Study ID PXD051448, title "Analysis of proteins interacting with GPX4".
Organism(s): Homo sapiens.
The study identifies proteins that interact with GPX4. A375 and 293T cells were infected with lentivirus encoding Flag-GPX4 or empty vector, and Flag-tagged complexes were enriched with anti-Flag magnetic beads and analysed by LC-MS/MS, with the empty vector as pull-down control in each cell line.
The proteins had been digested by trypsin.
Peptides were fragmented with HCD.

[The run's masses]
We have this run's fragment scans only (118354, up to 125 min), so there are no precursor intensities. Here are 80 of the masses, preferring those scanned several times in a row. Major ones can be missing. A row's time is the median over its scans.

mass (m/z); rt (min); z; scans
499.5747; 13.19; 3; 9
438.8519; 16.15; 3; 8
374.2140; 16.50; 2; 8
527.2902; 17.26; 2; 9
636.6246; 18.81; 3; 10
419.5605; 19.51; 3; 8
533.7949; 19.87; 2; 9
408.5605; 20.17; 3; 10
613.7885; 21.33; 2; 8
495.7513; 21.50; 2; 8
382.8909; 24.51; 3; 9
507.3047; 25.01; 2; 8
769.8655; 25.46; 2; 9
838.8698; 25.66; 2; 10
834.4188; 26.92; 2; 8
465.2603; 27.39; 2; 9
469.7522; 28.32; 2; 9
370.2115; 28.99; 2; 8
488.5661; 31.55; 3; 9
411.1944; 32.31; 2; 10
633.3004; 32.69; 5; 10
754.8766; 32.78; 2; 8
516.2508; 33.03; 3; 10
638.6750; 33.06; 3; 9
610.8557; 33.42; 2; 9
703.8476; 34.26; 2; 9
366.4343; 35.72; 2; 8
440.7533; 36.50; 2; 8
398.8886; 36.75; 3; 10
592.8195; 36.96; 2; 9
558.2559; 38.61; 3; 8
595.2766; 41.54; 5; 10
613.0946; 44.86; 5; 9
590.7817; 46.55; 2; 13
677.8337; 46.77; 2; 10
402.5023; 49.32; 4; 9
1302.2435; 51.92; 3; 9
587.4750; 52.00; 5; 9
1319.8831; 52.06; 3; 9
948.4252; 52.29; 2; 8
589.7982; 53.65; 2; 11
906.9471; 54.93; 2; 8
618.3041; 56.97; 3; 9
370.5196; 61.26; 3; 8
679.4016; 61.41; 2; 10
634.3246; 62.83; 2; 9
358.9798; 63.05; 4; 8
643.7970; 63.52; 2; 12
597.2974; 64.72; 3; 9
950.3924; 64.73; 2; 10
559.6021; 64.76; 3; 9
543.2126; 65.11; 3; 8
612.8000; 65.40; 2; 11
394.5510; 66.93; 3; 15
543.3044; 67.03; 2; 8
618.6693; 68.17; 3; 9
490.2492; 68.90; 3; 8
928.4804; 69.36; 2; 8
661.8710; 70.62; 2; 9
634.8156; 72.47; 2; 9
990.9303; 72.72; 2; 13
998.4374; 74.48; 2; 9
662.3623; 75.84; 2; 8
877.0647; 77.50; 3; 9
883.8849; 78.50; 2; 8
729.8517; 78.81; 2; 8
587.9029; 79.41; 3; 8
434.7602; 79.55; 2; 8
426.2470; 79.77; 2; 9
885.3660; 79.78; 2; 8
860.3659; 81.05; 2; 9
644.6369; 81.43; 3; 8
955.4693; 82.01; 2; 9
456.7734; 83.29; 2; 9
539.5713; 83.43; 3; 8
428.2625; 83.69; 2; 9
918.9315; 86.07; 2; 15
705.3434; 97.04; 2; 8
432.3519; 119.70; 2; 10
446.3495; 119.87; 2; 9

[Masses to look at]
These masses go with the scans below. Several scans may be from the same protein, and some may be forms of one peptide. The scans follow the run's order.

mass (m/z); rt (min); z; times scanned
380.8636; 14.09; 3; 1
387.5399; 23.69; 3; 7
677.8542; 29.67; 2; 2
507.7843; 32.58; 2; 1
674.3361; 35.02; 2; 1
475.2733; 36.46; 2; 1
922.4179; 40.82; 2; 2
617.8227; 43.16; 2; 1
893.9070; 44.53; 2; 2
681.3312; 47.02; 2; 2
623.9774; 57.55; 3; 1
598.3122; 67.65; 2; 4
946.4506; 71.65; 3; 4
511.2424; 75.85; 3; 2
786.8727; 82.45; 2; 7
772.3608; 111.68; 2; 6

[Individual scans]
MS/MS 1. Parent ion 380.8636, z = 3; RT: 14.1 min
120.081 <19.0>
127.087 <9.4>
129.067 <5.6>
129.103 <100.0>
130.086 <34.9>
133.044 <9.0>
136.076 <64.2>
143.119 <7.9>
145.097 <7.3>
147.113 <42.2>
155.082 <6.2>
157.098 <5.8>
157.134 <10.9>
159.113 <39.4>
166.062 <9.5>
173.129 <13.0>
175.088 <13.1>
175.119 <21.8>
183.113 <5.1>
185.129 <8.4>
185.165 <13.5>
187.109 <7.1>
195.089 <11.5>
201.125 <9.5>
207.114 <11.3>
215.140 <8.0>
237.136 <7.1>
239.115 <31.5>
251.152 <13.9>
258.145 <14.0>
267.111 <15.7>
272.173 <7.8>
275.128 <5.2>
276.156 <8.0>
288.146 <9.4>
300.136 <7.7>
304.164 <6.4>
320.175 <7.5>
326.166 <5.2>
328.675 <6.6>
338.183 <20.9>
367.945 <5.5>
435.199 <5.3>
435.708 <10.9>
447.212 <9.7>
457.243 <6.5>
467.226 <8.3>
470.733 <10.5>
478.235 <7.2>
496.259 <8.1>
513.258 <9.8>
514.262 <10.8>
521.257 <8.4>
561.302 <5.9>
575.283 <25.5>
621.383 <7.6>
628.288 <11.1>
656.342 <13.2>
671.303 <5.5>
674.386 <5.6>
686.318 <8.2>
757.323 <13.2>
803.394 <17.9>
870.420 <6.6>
Peak annotations: {"147.113": "y1", "276.156": "y2", "478.235": "y3", "575.283": "y4", "288.146": "y4++", "803.394": "y6", "470.733": "y7++", "521.257": "y8++", "201.125": "b2", "338.183": "b3", "129.103": "y1-H2O", "130.086": "y1-NH3", "258.145": "y2-H2O", "686.318": "y5-H2O", "183.113": "b2-H2O", "320.175": "b3-H2O", "173.129": "a2", "467.226": "int THVE"}
Likeliest peptide: VTHVEPW[+15.9949]EK
ID confidence: 70%
Other candidates: VTHVEP[+15.9949]WEK (5%)
Protein: Pre-mRNA-splicing factor 38B (PRPF38B, Q5VTL8), if the peptide is right

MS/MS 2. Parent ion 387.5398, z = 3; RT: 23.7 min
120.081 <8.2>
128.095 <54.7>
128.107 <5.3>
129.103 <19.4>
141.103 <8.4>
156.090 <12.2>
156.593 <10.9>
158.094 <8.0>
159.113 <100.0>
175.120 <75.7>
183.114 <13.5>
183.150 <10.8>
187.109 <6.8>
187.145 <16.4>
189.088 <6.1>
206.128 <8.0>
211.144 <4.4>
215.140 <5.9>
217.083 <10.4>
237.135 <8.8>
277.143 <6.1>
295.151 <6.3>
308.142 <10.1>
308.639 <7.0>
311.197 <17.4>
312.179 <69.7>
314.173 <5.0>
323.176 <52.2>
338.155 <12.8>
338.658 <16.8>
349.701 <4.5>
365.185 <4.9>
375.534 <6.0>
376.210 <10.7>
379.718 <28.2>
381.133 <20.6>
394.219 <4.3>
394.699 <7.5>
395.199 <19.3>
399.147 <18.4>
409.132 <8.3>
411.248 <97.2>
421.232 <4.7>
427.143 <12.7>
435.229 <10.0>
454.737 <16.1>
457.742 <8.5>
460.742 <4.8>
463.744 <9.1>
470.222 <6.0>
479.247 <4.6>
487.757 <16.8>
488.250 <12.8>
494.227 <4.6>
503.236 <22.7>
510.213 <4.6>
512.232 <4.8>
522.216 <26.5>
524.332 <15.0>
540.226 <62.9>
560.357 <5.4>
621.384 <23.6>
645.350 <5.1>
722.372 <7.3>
Peak annotations: {"175.120": "y1", "312.179": "y2", "156.593": "y2++", "411.248": "y3", "206.128": "y3++", "524.332": "y4", "158.094": "y1-NH3", "295.151": "y2-NH3", "394.219": "y3-NH3", "338.155": "a3"}
Likeliest peptide: YAMRDLVHR
ID confidence: 98%
Protein: Catenin delta-2 (CTNND2, Q9UQB3)

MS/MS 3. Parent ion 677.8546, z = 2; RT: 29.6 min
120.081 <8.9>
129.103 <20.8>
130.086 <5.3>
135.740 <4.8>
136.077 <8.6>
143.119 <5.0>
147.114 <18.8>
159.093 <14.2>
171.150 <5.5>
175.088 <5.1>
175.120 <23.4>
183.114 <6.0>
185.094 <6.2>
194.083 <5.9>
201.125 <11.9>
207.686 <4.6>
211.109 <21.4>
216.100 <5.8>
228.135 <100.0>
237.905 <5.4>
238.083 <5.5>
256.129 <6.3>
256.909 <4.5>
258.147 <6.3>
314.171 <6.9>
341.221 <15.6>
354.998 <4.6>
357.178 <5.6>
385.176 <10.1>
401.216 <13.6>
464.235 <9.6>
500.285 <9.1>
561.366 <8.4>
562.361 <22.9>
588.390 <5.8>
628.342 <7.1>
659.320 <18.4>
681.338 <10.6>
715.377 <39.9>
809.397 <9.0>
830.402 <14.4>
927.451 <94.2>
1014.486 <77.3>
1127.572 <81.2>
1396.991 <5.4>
Peak annotations: {"175.120": "y1", "401.216": "y3", "628.342": "y6", "715.377": "y7", "830.402": "y8", "927.451": "y9", "464.235": "y9++", "1014.486": "y10", "1127.572": "y11", "228.135": "b2", "341.221": "b3", "211.109": "b2-NH3", "183.114": "int IS-H2O", "185.094": "int SP", "201.125": "int IS"}
Likeliest peptide: VQISPDSGGLPER
ID confidence: 99%
Protein: Far upstream element-binding protein 2 (KHSRP, Q92945)

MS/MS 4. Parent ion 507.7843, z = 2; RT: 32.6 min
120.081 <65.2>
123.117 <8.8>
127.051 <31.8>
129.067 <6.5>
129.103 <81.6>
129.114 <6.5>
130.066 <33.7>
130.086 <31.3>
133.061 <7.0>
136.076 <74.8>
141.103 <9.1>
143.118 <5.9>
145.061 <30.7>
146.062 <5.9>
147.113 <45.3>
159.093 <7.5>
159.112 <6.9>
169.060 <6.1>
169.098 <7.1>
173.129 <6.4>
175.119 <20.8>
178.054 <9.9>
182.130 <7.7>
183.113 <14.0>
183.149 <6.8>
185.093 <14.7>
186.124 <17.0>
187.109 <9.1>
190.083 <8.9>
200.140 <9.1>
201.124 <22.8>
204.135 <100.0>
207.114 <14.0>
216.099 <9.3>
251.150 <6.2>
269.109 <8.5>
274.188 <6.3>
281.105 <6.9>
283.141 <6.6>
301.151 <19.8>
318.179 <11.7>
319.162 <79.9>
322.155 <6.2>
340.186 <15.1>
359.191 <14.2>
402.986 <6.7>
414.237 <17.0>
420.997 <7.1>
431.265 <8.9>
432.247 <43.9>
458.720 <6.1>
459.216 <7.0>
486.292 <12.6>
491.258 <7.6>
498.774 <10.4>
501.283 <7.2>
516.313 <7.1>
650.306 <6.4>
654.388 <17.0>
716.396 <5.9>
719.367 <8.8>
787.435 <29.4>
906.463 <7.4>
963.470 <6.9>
Peak annotations: {"175.119": "y1", "516.313": "y4", "716.396": "y6", "787.435": "y7", "200.140": "a2", "498.774": "parent-H2O++", "129.114": "Imm-R"}
Likeliest peptide: QVAAELLDR
ID confidence: 80%
Protein: Protein FRA10AC1 (FRA10AC1, Q70Z53), if the peptide is right

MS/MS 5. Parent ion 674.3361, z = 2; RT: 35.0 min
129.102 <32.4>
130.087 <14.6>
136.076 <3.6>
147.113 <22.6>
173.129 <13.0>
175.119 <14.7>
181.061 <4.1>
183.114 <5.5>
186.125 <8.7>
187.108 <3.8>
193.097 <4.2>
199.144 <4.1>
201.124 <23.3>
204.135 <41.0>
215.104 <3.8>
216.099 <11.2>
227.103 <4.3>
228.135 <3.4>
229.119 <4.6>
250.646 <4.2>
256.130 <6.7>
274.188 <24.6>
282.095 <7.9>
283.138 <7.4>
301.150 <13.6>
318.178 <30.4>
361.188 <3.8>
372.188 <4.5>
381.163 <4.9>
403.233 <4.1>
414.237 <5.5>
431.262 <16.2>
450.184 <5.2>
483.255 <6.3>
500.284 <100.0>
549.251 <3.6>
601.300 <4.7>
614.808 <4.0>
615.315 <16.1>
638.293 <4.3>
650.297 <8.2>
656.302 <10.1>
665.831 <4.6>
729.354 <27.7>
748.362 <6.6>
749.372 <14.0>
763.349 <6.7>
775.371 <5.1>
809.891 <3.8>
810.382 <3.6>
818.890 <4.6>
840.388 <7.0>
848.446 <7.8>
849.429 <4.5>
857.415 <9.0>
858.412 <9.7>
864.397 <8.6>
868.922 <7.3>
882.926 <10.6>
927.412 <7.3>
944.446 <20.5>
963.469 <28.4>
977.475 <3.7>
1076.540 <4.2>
Peak annotations: {"175.119": "y1", "403.233": "y3", "301.150": "b3", "615.315": "b6", "944.446": "b9", "227.103": "b2-NH3", "283.138": "b3-H2O", "927.412": "b9-NH3"}
Likeliest peptide: KDGKEGAEEIDR picked at isotope +1
ID confidence: 25%
Protein: Pre-mRNA-splicing factor 38B (PRPF38B, Q5VTL8), if the peptide is right

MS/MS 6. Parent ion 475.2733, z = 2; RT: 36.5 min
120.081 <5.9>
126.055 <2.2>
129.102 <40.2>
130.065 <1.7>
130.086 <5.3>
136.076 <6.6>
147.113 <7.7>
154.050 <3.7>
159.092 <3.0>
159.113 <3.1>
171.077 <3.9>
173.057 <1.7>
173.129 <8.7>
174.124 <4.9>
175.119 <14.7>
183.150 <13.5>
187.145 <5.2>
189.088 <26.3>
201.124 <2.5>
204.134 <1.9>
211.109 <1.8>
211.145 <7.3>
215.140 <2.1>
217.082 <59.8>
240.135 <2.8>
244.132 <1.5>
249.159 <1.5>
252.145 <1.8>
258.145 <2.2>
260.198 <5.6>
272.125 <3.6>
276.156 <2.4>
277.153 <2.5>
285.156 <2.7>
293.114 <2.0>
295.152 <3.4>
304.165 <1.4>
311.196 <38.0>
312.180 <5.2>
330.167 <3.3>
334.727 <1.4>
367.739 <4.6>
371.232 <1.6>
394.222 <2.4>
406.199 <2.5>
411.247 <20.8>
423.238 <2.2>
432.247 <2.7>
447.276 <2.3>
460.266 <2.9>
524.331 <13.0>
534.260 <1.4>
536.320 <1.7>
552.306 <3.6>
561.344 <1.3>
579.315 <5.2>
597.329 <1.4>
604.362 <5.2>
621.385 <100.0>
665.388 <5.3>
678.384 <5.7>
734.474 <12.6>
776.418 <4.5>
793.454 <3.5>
Peak annotations: {"147.113": "y1", "260.198": "y2", "552.306": "y4", "665.388": "y5", "793.454": "y6", "285.156": "b2", "130.086": "y1-NH3", "371.232": "y3-H2O", "776.418": "y6-NH3", "129.102": "a1", "136.076": "Imm-Y"}
Likeliest peptide: [+57.0215]-VQLYELK
ID confidence: 75%
Protein: Pre-mRNA-splicing factor 38B (PRPF38B, Q5VTL8), if the peptide is right

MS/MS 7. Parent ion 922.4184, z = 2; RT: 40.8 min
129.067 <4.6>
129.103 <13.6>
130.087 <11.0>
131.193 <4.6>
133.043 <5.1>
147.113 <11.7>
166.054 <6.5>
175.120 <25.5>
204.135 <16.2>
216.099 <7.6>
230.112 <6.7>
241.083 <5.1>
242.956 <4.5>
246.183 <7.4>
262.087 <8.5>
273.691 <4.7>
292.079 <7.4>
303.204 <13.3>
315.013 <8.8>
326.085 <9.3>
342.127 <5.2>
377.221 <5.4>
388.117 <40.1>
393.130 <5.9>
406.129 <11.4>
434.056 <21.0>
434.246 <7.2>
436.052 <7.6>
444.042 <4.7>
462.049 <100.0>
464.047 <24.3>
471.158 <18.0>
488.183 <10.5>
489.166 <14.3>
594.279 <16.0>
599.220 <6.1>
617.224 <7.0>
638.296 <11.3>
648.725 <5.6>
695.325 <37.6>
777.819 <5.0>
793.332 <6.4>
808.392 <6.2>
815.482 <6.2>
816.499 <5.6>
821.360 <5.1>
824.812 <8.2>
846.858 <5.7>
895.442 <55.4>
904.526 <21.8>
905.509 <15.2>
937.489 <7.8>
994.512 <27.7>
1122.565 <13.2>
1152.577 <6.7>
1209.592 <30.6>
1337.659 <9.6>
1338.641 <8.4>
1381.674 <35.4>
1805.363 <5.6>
Peak annotations: {"147.113": "y1", "246.183": "y2", "434.246": "y3", "594.279": "y4", "695.325": "y5", "895.442": "y7", "994.512": "y8", "1122.565": "y9", "1209.592": "y10", "1337.659": "y11", "406.129": "b3", "129.103": "y1-H2O", "130.087": "y1-NH3", "241.083": "b2-H2O", "388.117": "b3-H2O", "489.166": "b4-H2O", "617.224": "b5-H2O", "133.043": "Imm-C(cam)"}
Likeliest peptide: EEM[+15.9949]TQSQVSITC[+57.0215]M[+57.0215]VK
ID confidence: 70%

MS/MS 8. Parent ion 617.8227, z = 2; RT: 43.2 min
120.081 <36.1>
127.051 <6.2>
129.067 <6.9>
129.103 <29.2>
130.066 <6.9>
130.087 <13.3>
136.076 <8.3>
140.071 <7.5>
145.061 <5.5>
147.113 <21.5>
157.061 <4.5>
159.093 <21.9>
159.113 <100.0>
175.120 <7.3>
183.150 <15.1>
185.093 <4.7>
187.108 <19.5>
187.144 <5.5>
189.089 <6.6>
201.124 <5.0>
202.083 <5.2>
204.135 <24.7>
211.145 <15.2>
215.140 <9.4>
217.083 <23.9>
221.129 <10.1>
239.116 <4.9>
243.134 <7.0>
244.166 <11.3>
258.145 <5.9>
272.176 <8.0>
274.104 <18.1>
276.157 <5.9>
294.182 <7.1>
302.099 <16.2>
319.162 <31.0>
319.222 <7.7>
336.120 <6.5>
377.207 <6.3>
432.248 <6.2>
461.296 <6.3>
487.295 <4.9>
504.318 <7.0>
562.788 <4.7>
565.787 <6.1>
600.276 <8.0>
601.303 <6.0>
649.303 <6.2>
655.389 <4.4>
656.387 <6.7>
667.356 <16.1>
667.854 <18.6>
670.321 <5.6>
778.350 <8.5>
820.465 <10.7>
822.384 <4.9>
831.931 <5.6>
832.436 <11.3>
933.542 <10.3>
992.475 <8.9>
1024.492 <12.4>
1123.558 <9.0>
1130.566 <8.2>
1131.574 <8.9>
Peak annotations: {"147.113": "y1", "244.166": "y2", "820.465": "y7", "933.542": "y8", "302.099": "b2", "129.103": "y1-H2O", "130.087": "y1-NH3", "145.061": "a1", "274.104": "a2", "136.076": "Imm-Y"}
Likeliest peptide: [+57.0215]-DELGDYLKPK
ID confidence: 20%
Other candidates: D[+57.0215]ELGDYLKPK (10%); DE[+57.0215]LGDYLKPK (10%)
Protein: Large ribosomal subunit protein mL46 (MRPL46, Q9H2W6), if the peptide is right

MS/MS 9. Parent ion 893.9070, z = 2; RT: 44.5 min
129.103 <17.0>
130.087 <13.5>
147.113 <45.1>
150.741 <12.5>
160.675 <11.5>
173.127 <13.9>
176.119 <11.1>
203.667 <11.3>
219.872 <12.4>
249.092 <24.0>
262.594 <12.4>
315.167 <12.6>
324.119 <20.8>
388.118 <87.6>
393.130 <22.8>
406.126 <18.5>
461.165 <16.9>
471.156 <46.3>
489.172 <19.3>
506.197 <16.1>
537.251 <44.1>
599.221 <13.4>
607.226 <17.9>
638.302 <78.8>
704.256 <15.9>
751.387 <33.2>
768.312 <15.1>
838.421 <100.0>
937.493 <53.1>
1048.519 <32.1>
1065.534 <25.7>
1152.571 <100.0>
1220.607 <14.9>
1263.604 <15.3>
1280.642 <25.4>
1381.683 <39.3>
Peak annotations: {"147.113": "y1", "537.251": "y4", "638.302": "y5", "751.387": "y6", "838.421": "y7", "937.493": "y8", "1065.534": "y9", "1152.571": "y10", "1280.642": "y11", "1381.683": "y12", "406.126": "b3", "129.103": "y1-H2O", "130.087": "y1-NH3", "1048.519": "y9-NH3", "1263.604": "y11-NH3", "388.118": "b3-H2O", "489.172": "b4-H2O", "704.256": "b6-H2O", "249.092": "int M[+15.9949]T", "315.167": "int SQV", "393.130": "int TC[+57.0215]M"}
Likeliest peptide: EEM[+15.9949]TQSQVSITC[+57.0215]MVK
ID confidence: 99%

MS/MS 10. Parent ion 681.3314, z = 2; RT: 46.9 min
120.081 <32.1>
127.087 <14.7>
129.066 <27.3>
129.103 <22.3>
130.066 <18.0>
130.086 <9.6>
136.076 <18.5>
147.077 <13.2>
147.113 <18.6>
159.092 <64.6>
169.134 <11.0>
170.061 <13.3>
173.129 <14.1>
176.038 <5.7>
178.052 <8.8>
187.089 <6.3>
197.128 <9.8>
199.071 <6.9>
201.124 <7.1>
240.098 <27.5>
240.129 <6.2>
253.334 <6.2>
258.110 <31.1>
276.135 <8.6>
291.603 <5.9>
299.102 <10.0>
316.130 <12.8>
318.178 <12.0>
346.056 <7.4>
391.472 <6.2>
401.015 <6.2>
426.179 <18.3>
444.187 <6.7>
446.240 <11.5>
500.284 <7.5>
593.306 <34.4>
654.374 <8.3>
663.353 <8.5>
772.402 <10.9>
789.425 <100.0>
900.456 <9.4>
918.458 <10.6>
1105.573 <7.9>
Peak annotations: {"147.113": "y1", "318.178": "y3", "446.240": "y4", "593.306": "y5", "789.425": "y7", "918.458": "y8", "258.110": "b2", "444.187": "b3", "129.103": "y1-H2O", "130.086": "y1-NH3", "772.402": "y7-NH3", "900.456": "y8-H2O", "240.098": "b2-H2O", "426.179": "b3-H2O", "169.134": "int PV-CO", "197.128": "int PV", "276.135": "int FQ", "316.130": "int WE", "120.081": "Imm-F", "159.092": "Imm-W"}
Likeliest peptide: EQWEPVFQNGK
ID confidence: 99%
Protein: Protein FRG1 (FRG1, Q14331)

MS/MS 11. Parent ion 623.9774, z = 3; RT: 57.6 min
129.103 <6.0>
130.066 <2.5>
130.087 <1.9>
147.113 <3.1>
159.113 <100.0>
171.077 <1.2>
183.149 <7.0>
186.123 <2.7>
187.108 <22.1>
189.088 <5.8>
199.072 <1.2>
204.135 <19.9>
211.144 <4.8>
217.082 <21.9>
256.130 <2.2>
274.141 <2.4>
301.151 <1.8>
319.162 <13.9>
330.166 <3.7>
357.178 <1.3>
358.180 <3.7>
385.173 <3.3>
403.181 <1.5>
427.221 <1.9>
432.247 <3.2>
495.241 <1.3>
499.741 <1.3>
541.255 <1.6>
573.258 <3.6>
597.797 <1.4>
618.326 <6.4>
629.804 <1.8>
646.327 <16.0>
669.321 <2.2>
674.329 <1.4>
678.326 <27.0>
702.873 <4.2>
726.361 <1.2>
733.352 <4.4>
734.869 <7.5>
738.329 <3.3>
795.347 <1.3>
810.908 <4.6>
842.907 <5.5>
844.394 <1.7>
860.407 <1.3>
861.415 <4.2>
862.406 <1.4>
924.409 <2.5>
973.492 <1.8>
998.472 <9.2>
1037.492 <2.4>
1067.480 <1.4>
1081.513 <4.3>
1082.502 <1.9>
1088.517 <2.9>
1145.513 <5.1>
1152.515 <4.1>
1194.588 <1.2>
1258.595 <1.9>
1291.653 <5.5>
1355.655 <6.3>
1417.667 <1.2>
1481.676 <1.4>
Peak annotations: {"147.113": "y1", "204.135": "y2", "187.108": "b2", "274.141": "b3", "403.181": "b4", "862.406": "b15++", "129.103": "y1-H2O", "130.087": "y1-NH3", "186.123": "y2-H2O", "301.151": "y3-NH3", "669.321": "y11-NH3++", "256.130": "b3-H2O", "385.173": "b4-H2O", "159.113": "a2", "183.149": "int LP-CO", "189.088": "int SE-CO", "199.072": "int SE-H2O", "211.144": "int LP", "217.082": "int SE", "330.166": "int SEL", "358.180": "int PIM[+15.9949]", "427.221": "int SELP", "495.241": "int PIM[+15.9949]H", "738.329": "int PIM[+15.9949]HQD"}
Likeliest peptide: SVSELPIM[+15.9949]HQDWLNGK
ID confidence: 30%

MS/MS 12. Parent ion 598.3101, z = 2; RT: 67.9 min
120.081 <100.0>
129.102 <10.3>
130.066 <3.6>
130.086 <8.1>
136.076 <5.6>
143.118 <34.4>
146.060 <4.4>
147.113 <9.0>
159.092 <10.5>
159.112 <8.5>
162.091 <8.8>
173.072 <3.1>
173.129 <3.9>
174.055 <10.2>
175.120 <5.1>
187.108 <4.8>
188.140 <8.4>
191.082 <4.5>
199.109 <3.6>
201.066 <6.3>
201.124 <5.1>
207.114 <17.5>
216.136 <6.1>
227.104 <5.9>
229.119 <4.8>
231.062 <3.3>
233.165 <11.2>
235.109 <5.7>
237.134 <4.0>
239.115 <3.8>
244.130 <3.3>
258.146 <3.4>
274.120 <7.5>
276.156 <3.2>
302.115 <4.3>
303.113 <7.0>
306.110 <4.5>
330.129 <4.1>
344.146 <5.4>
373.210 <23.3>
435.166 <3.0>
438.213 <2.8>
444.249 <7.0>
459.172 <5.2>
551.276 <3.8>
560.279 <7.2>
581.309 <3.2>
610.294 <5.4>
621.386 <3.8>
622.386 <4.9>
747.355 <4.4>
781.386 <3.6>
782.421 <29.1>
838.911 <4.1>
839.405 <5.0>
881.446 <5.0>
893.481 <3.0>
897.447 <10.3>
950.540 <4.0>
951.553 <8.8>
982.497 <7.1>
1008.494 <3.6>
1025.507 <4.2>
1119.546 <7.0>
Peak annotations: {"175.120": "y1", "782.421": "y6", "897.447": "y7", "1025.507": "y8", "1008.494": "y8-NH3", "143.118": "a1", "120.081": "Imm-F", "136.076": "Imm-Y"}
Likeliest peptide: [+57.0215]-LQDPFSLYR
ID confidence: 65%
Protein: Succinate dehydrogenase [ubiquinone] iron-sulfur subunit, mitochondrial (SDHB, P21912), if the peptide is right

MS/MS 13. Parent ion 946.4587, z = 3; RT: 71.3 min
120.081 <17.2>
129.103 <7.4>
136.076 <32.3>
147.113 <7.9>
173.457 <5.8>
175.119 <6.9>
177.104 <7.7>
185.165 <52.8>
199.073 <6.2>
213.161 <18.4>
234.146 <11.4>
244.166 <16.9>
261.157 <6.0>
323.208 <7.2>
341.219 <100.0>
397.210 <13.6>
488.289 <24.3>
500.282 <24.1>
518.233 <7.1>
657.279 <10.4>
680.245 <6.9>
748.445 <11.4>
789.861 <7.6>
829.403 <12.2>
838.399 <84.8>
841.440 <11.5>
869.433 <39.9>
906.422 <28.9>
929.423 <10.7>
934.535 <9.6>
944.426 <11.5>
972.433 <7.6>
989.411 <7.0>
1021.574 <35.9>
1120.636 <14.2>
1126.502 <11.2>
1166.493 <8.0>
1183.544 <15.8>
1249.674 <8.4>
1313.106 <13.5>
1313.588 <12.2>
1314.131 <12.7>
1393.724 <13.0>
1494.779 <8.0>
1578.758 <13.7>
Peak annotations: {"147.113": "y1", "244.166": "y2", "341.219": "y3", "488.289": "y4", "748.445": "y6", "934.535": "y8", "1021.574": "y9", "1120.636": "y10", "1249.674": "y11", "1393.724": "y13", "1494.779": "y14", "1313.106": "y23++", "213.161": "b2", "869.433": "b7", "1126.502": "b9", "1183.544": "b10", "129.103": "y1-H2O", "323.208": "y3-H2O", "1166.493": "b10-NH3", "185.165": "a2", "841.440": "a7", "657.279": "int PREC[+57.0215]N", "120.081": "Imm-F"}
Likeliest peptide: IVPREC[+57.0215]NPC[+57.0215]GC[+57.0215]TGSEVSSVFIFPPK
ID confidence: 99%

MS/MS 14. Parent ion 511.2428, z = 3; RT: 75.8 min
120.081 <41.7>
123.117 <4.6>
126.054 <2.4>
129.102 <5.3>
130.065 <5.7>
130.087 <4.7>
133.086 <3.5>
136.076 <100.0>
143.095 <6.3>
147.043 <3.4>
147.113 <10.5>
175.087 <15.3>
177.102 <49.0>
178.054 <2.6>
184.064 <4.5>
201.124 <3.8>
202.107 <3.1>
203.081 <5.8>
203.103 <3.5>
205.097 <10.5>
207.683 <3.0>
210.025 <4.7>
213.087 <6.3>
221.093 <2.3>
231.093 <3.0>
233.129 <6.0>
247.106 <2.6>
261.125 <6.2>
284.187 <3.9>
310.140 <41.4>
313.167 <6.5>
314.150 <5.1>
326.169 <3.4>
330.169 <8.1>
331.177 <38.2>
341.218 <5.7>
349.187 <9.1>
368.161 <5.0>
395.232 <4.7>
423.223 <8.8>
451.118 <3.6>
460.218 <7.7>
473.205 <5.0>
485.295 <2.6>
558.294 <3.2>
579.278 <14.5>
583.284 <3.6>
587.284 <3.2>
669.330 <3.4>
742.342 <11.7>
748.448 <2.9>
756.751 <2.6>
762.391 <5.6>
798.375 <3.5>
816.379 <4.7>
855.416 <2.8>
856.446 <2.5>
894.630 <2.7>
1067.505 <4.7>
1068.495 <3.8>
Peak annotations: {"147.113": "y1", "349.187": "y2", "579.278": "y4", "742.342": "y5", "1067.505": "y8", "205.097": "b2", "368.161": "b3", "129.102": "y1-H2O", "130.087": "y1-NH3", "331.177": "y2-H2O", "460.218": "y3-H2O", "177.102": "a2", "213.087": "int PD", "233.129": "int YP-CO", "261.125": "int YP", "310.140": "int PPD", "326.169": "int PDI", "423.223": "int PPDI", "473.205": "int YPPD", "120.081": "Imm-F", "136.076": "Imm-Y"}
Likeliest peptide: GFYPPDIYTEW[+15.9949]K
ID confidence: 90%

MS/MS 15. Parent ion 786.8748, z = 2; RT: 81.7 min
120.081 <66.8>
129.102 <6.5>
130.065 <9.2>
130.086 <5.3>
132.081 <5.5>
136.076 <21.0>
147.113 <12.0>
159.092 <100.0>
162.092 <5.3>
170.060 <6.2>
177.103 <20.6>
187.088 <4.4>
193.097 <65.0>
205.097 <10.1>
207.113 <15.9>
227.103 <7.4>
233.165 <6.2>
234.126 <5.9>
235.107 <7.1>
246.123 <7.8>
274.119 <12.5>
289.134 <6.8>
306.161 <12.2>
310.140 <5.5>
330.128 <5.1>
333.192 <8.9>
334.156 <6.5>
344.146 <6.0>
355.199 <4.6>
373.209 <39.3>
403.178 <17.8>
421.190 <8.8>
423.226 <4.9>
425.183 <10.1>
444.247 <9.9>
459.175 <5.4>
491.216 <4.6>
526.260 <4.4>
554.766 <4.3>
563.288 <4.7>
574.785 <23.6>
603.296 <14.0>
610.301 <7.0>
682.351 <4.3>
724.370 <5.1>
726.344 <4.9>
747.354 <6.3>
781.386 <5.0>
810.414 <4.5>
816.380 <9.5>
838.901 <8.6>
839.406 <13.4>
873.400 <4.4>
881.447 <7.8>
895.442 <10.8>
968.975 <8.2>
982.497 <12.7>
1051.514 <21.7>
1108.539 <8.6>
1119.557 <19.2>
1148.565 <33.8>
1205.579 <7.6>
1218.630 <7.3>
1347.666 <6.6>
Peak annotations: {"147.113": "y1", "333.192": "y2", "563.288": "y4", "726.344": "y5", "1051.514": "y8", "526.260": "y8++", "1148.565": "y9", "574.785": "y9++", "425.183": "b3", "129.102": "y1-H2O", "130.086": "y1-NH3", "234.126": "a2", "310.140": "int PPD", "423.226": "int PPDI", "120.081": "Imm-F", "136.076": "Imm-Y", "159.092": "Imm-W"}
Likeliest peptide: [+57.0215]-GFYPPDIYTEWK
ID confidence: 65%

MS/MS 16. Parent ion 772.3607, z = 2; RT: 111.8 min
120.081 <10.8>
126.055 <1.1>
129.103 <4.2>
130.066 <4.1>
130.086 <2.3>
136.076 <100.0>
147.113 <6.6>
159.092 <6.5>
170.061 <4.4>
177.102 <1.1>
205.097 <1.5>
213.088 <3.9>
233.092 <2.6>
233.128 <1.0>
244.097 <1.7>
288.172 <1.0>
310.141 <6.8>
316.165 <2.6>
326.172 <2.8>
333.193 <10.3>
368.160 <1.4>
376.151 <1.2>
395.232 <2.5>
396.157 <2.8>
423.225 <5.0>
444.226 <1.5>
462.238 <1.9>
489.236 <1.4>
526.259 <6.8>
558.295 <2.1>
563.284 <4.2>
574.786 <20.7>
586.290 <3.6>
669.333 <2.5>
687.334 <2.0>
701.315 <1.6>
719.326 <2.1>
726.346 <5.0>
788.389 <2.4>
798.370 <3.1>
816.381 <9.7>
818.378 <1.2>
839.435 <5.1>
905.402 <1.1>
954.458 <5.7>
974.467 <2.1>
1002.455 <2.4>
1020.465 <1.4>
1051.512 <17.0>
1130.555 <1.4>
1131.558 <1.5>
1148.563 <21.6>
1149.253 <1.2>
Peak annotations: {"147.113": "y1", "333.193": "y2", "462.238": "y3", "563.284": "y4", "726.346": "y5", "839.435": "y6", "954.458": "y7", "1051.512": "y8", "526.259": "y8++", "1148.563": "y9", "574.786": "y9++", "233.092": "b2", "396.157": "b3", "818.378": "b7", "129.103": "y1-H2O", "130.086": "y1-NH3", "316.165": "y2-NH3", "444.226": "y3-H2O", "1130.555": "y9-H2O", "205.097": "a2", "368.160": "a3", "213.088": "int PD", "310.141": "int PPD", "326.172": "int PDI", "423.225": "int PPDI", "489.236": "int PDIY", "586.290": "int PPDIY", "687.334": "int PPDIYT", "719.326": "int PDIYTE", "120.081": "Imm-F", "136.076": "Imm-Y", "159.092": "Imm-W", "1131.558": "y9-H2O M+1"}
Likeliest peptide: [+27.9949]-GFYPPDIYTEWK
ID confidence: 85%

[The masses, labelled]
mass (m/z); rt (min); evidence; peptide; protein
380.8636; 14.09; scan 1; VTHVEPW[+15.9949]EK (uncertain); PRPF38B, if the peptide is right
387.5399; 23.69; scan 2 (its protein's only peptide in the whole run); YAMRDLVHR; CTNND2 (rests on one peptide)
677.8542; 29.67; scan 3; VQISPDSGGLPER; KHSRP
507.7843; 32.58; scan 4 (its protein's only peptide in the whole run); QVAAELLDR (uncertain); FRA10AC1, if the peptide is right (rests on one peptide)
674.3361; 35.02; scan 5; KDGKEGAEEIDR picked at isotope +1 (only a guess); PRPF38B, if the peptide is right
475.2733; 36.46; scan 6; [+57.0215]-VQLYELK (uncertain); PRPF38B, if the peptide is right
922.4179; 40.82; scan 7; EEM[+15.9949]TQSQVSITC[+57.0215]M[+57.0215]VK (uncertain); -
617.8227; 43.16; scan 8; [+57.0215]-DELGDYLKPK (only a guess); MRPL46, if the peptide is right
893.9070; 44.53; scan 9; EEM[+15.9949]TQSQVSITC[+57.0215]MVK; -
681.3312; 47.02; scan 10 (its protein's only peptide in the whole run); EQWEPVFQNGK; FRG1 (rests on one peptide)
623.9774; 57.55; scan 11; SVSELPIM[+15.9949]HQDWLNGK (only a guess); -
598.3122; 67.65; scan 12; [+57.0215]-LQDPFSLYR (uncertain); SDHB, if the peptide is right
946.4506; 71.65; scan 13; IVPREC[+57.0215]NPC[+57.0215]GC[+57.0215]TGSEVSSVFIFPPK; -
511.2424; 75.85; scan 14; GFYPPDIYTEW[+15.9949]K; -
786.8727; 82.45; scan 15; [+57.0215]-GFYPPDIYTEWK (uncertain); -
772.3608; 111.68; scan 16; [+27.9949]-GFYPPDIYTEWK; -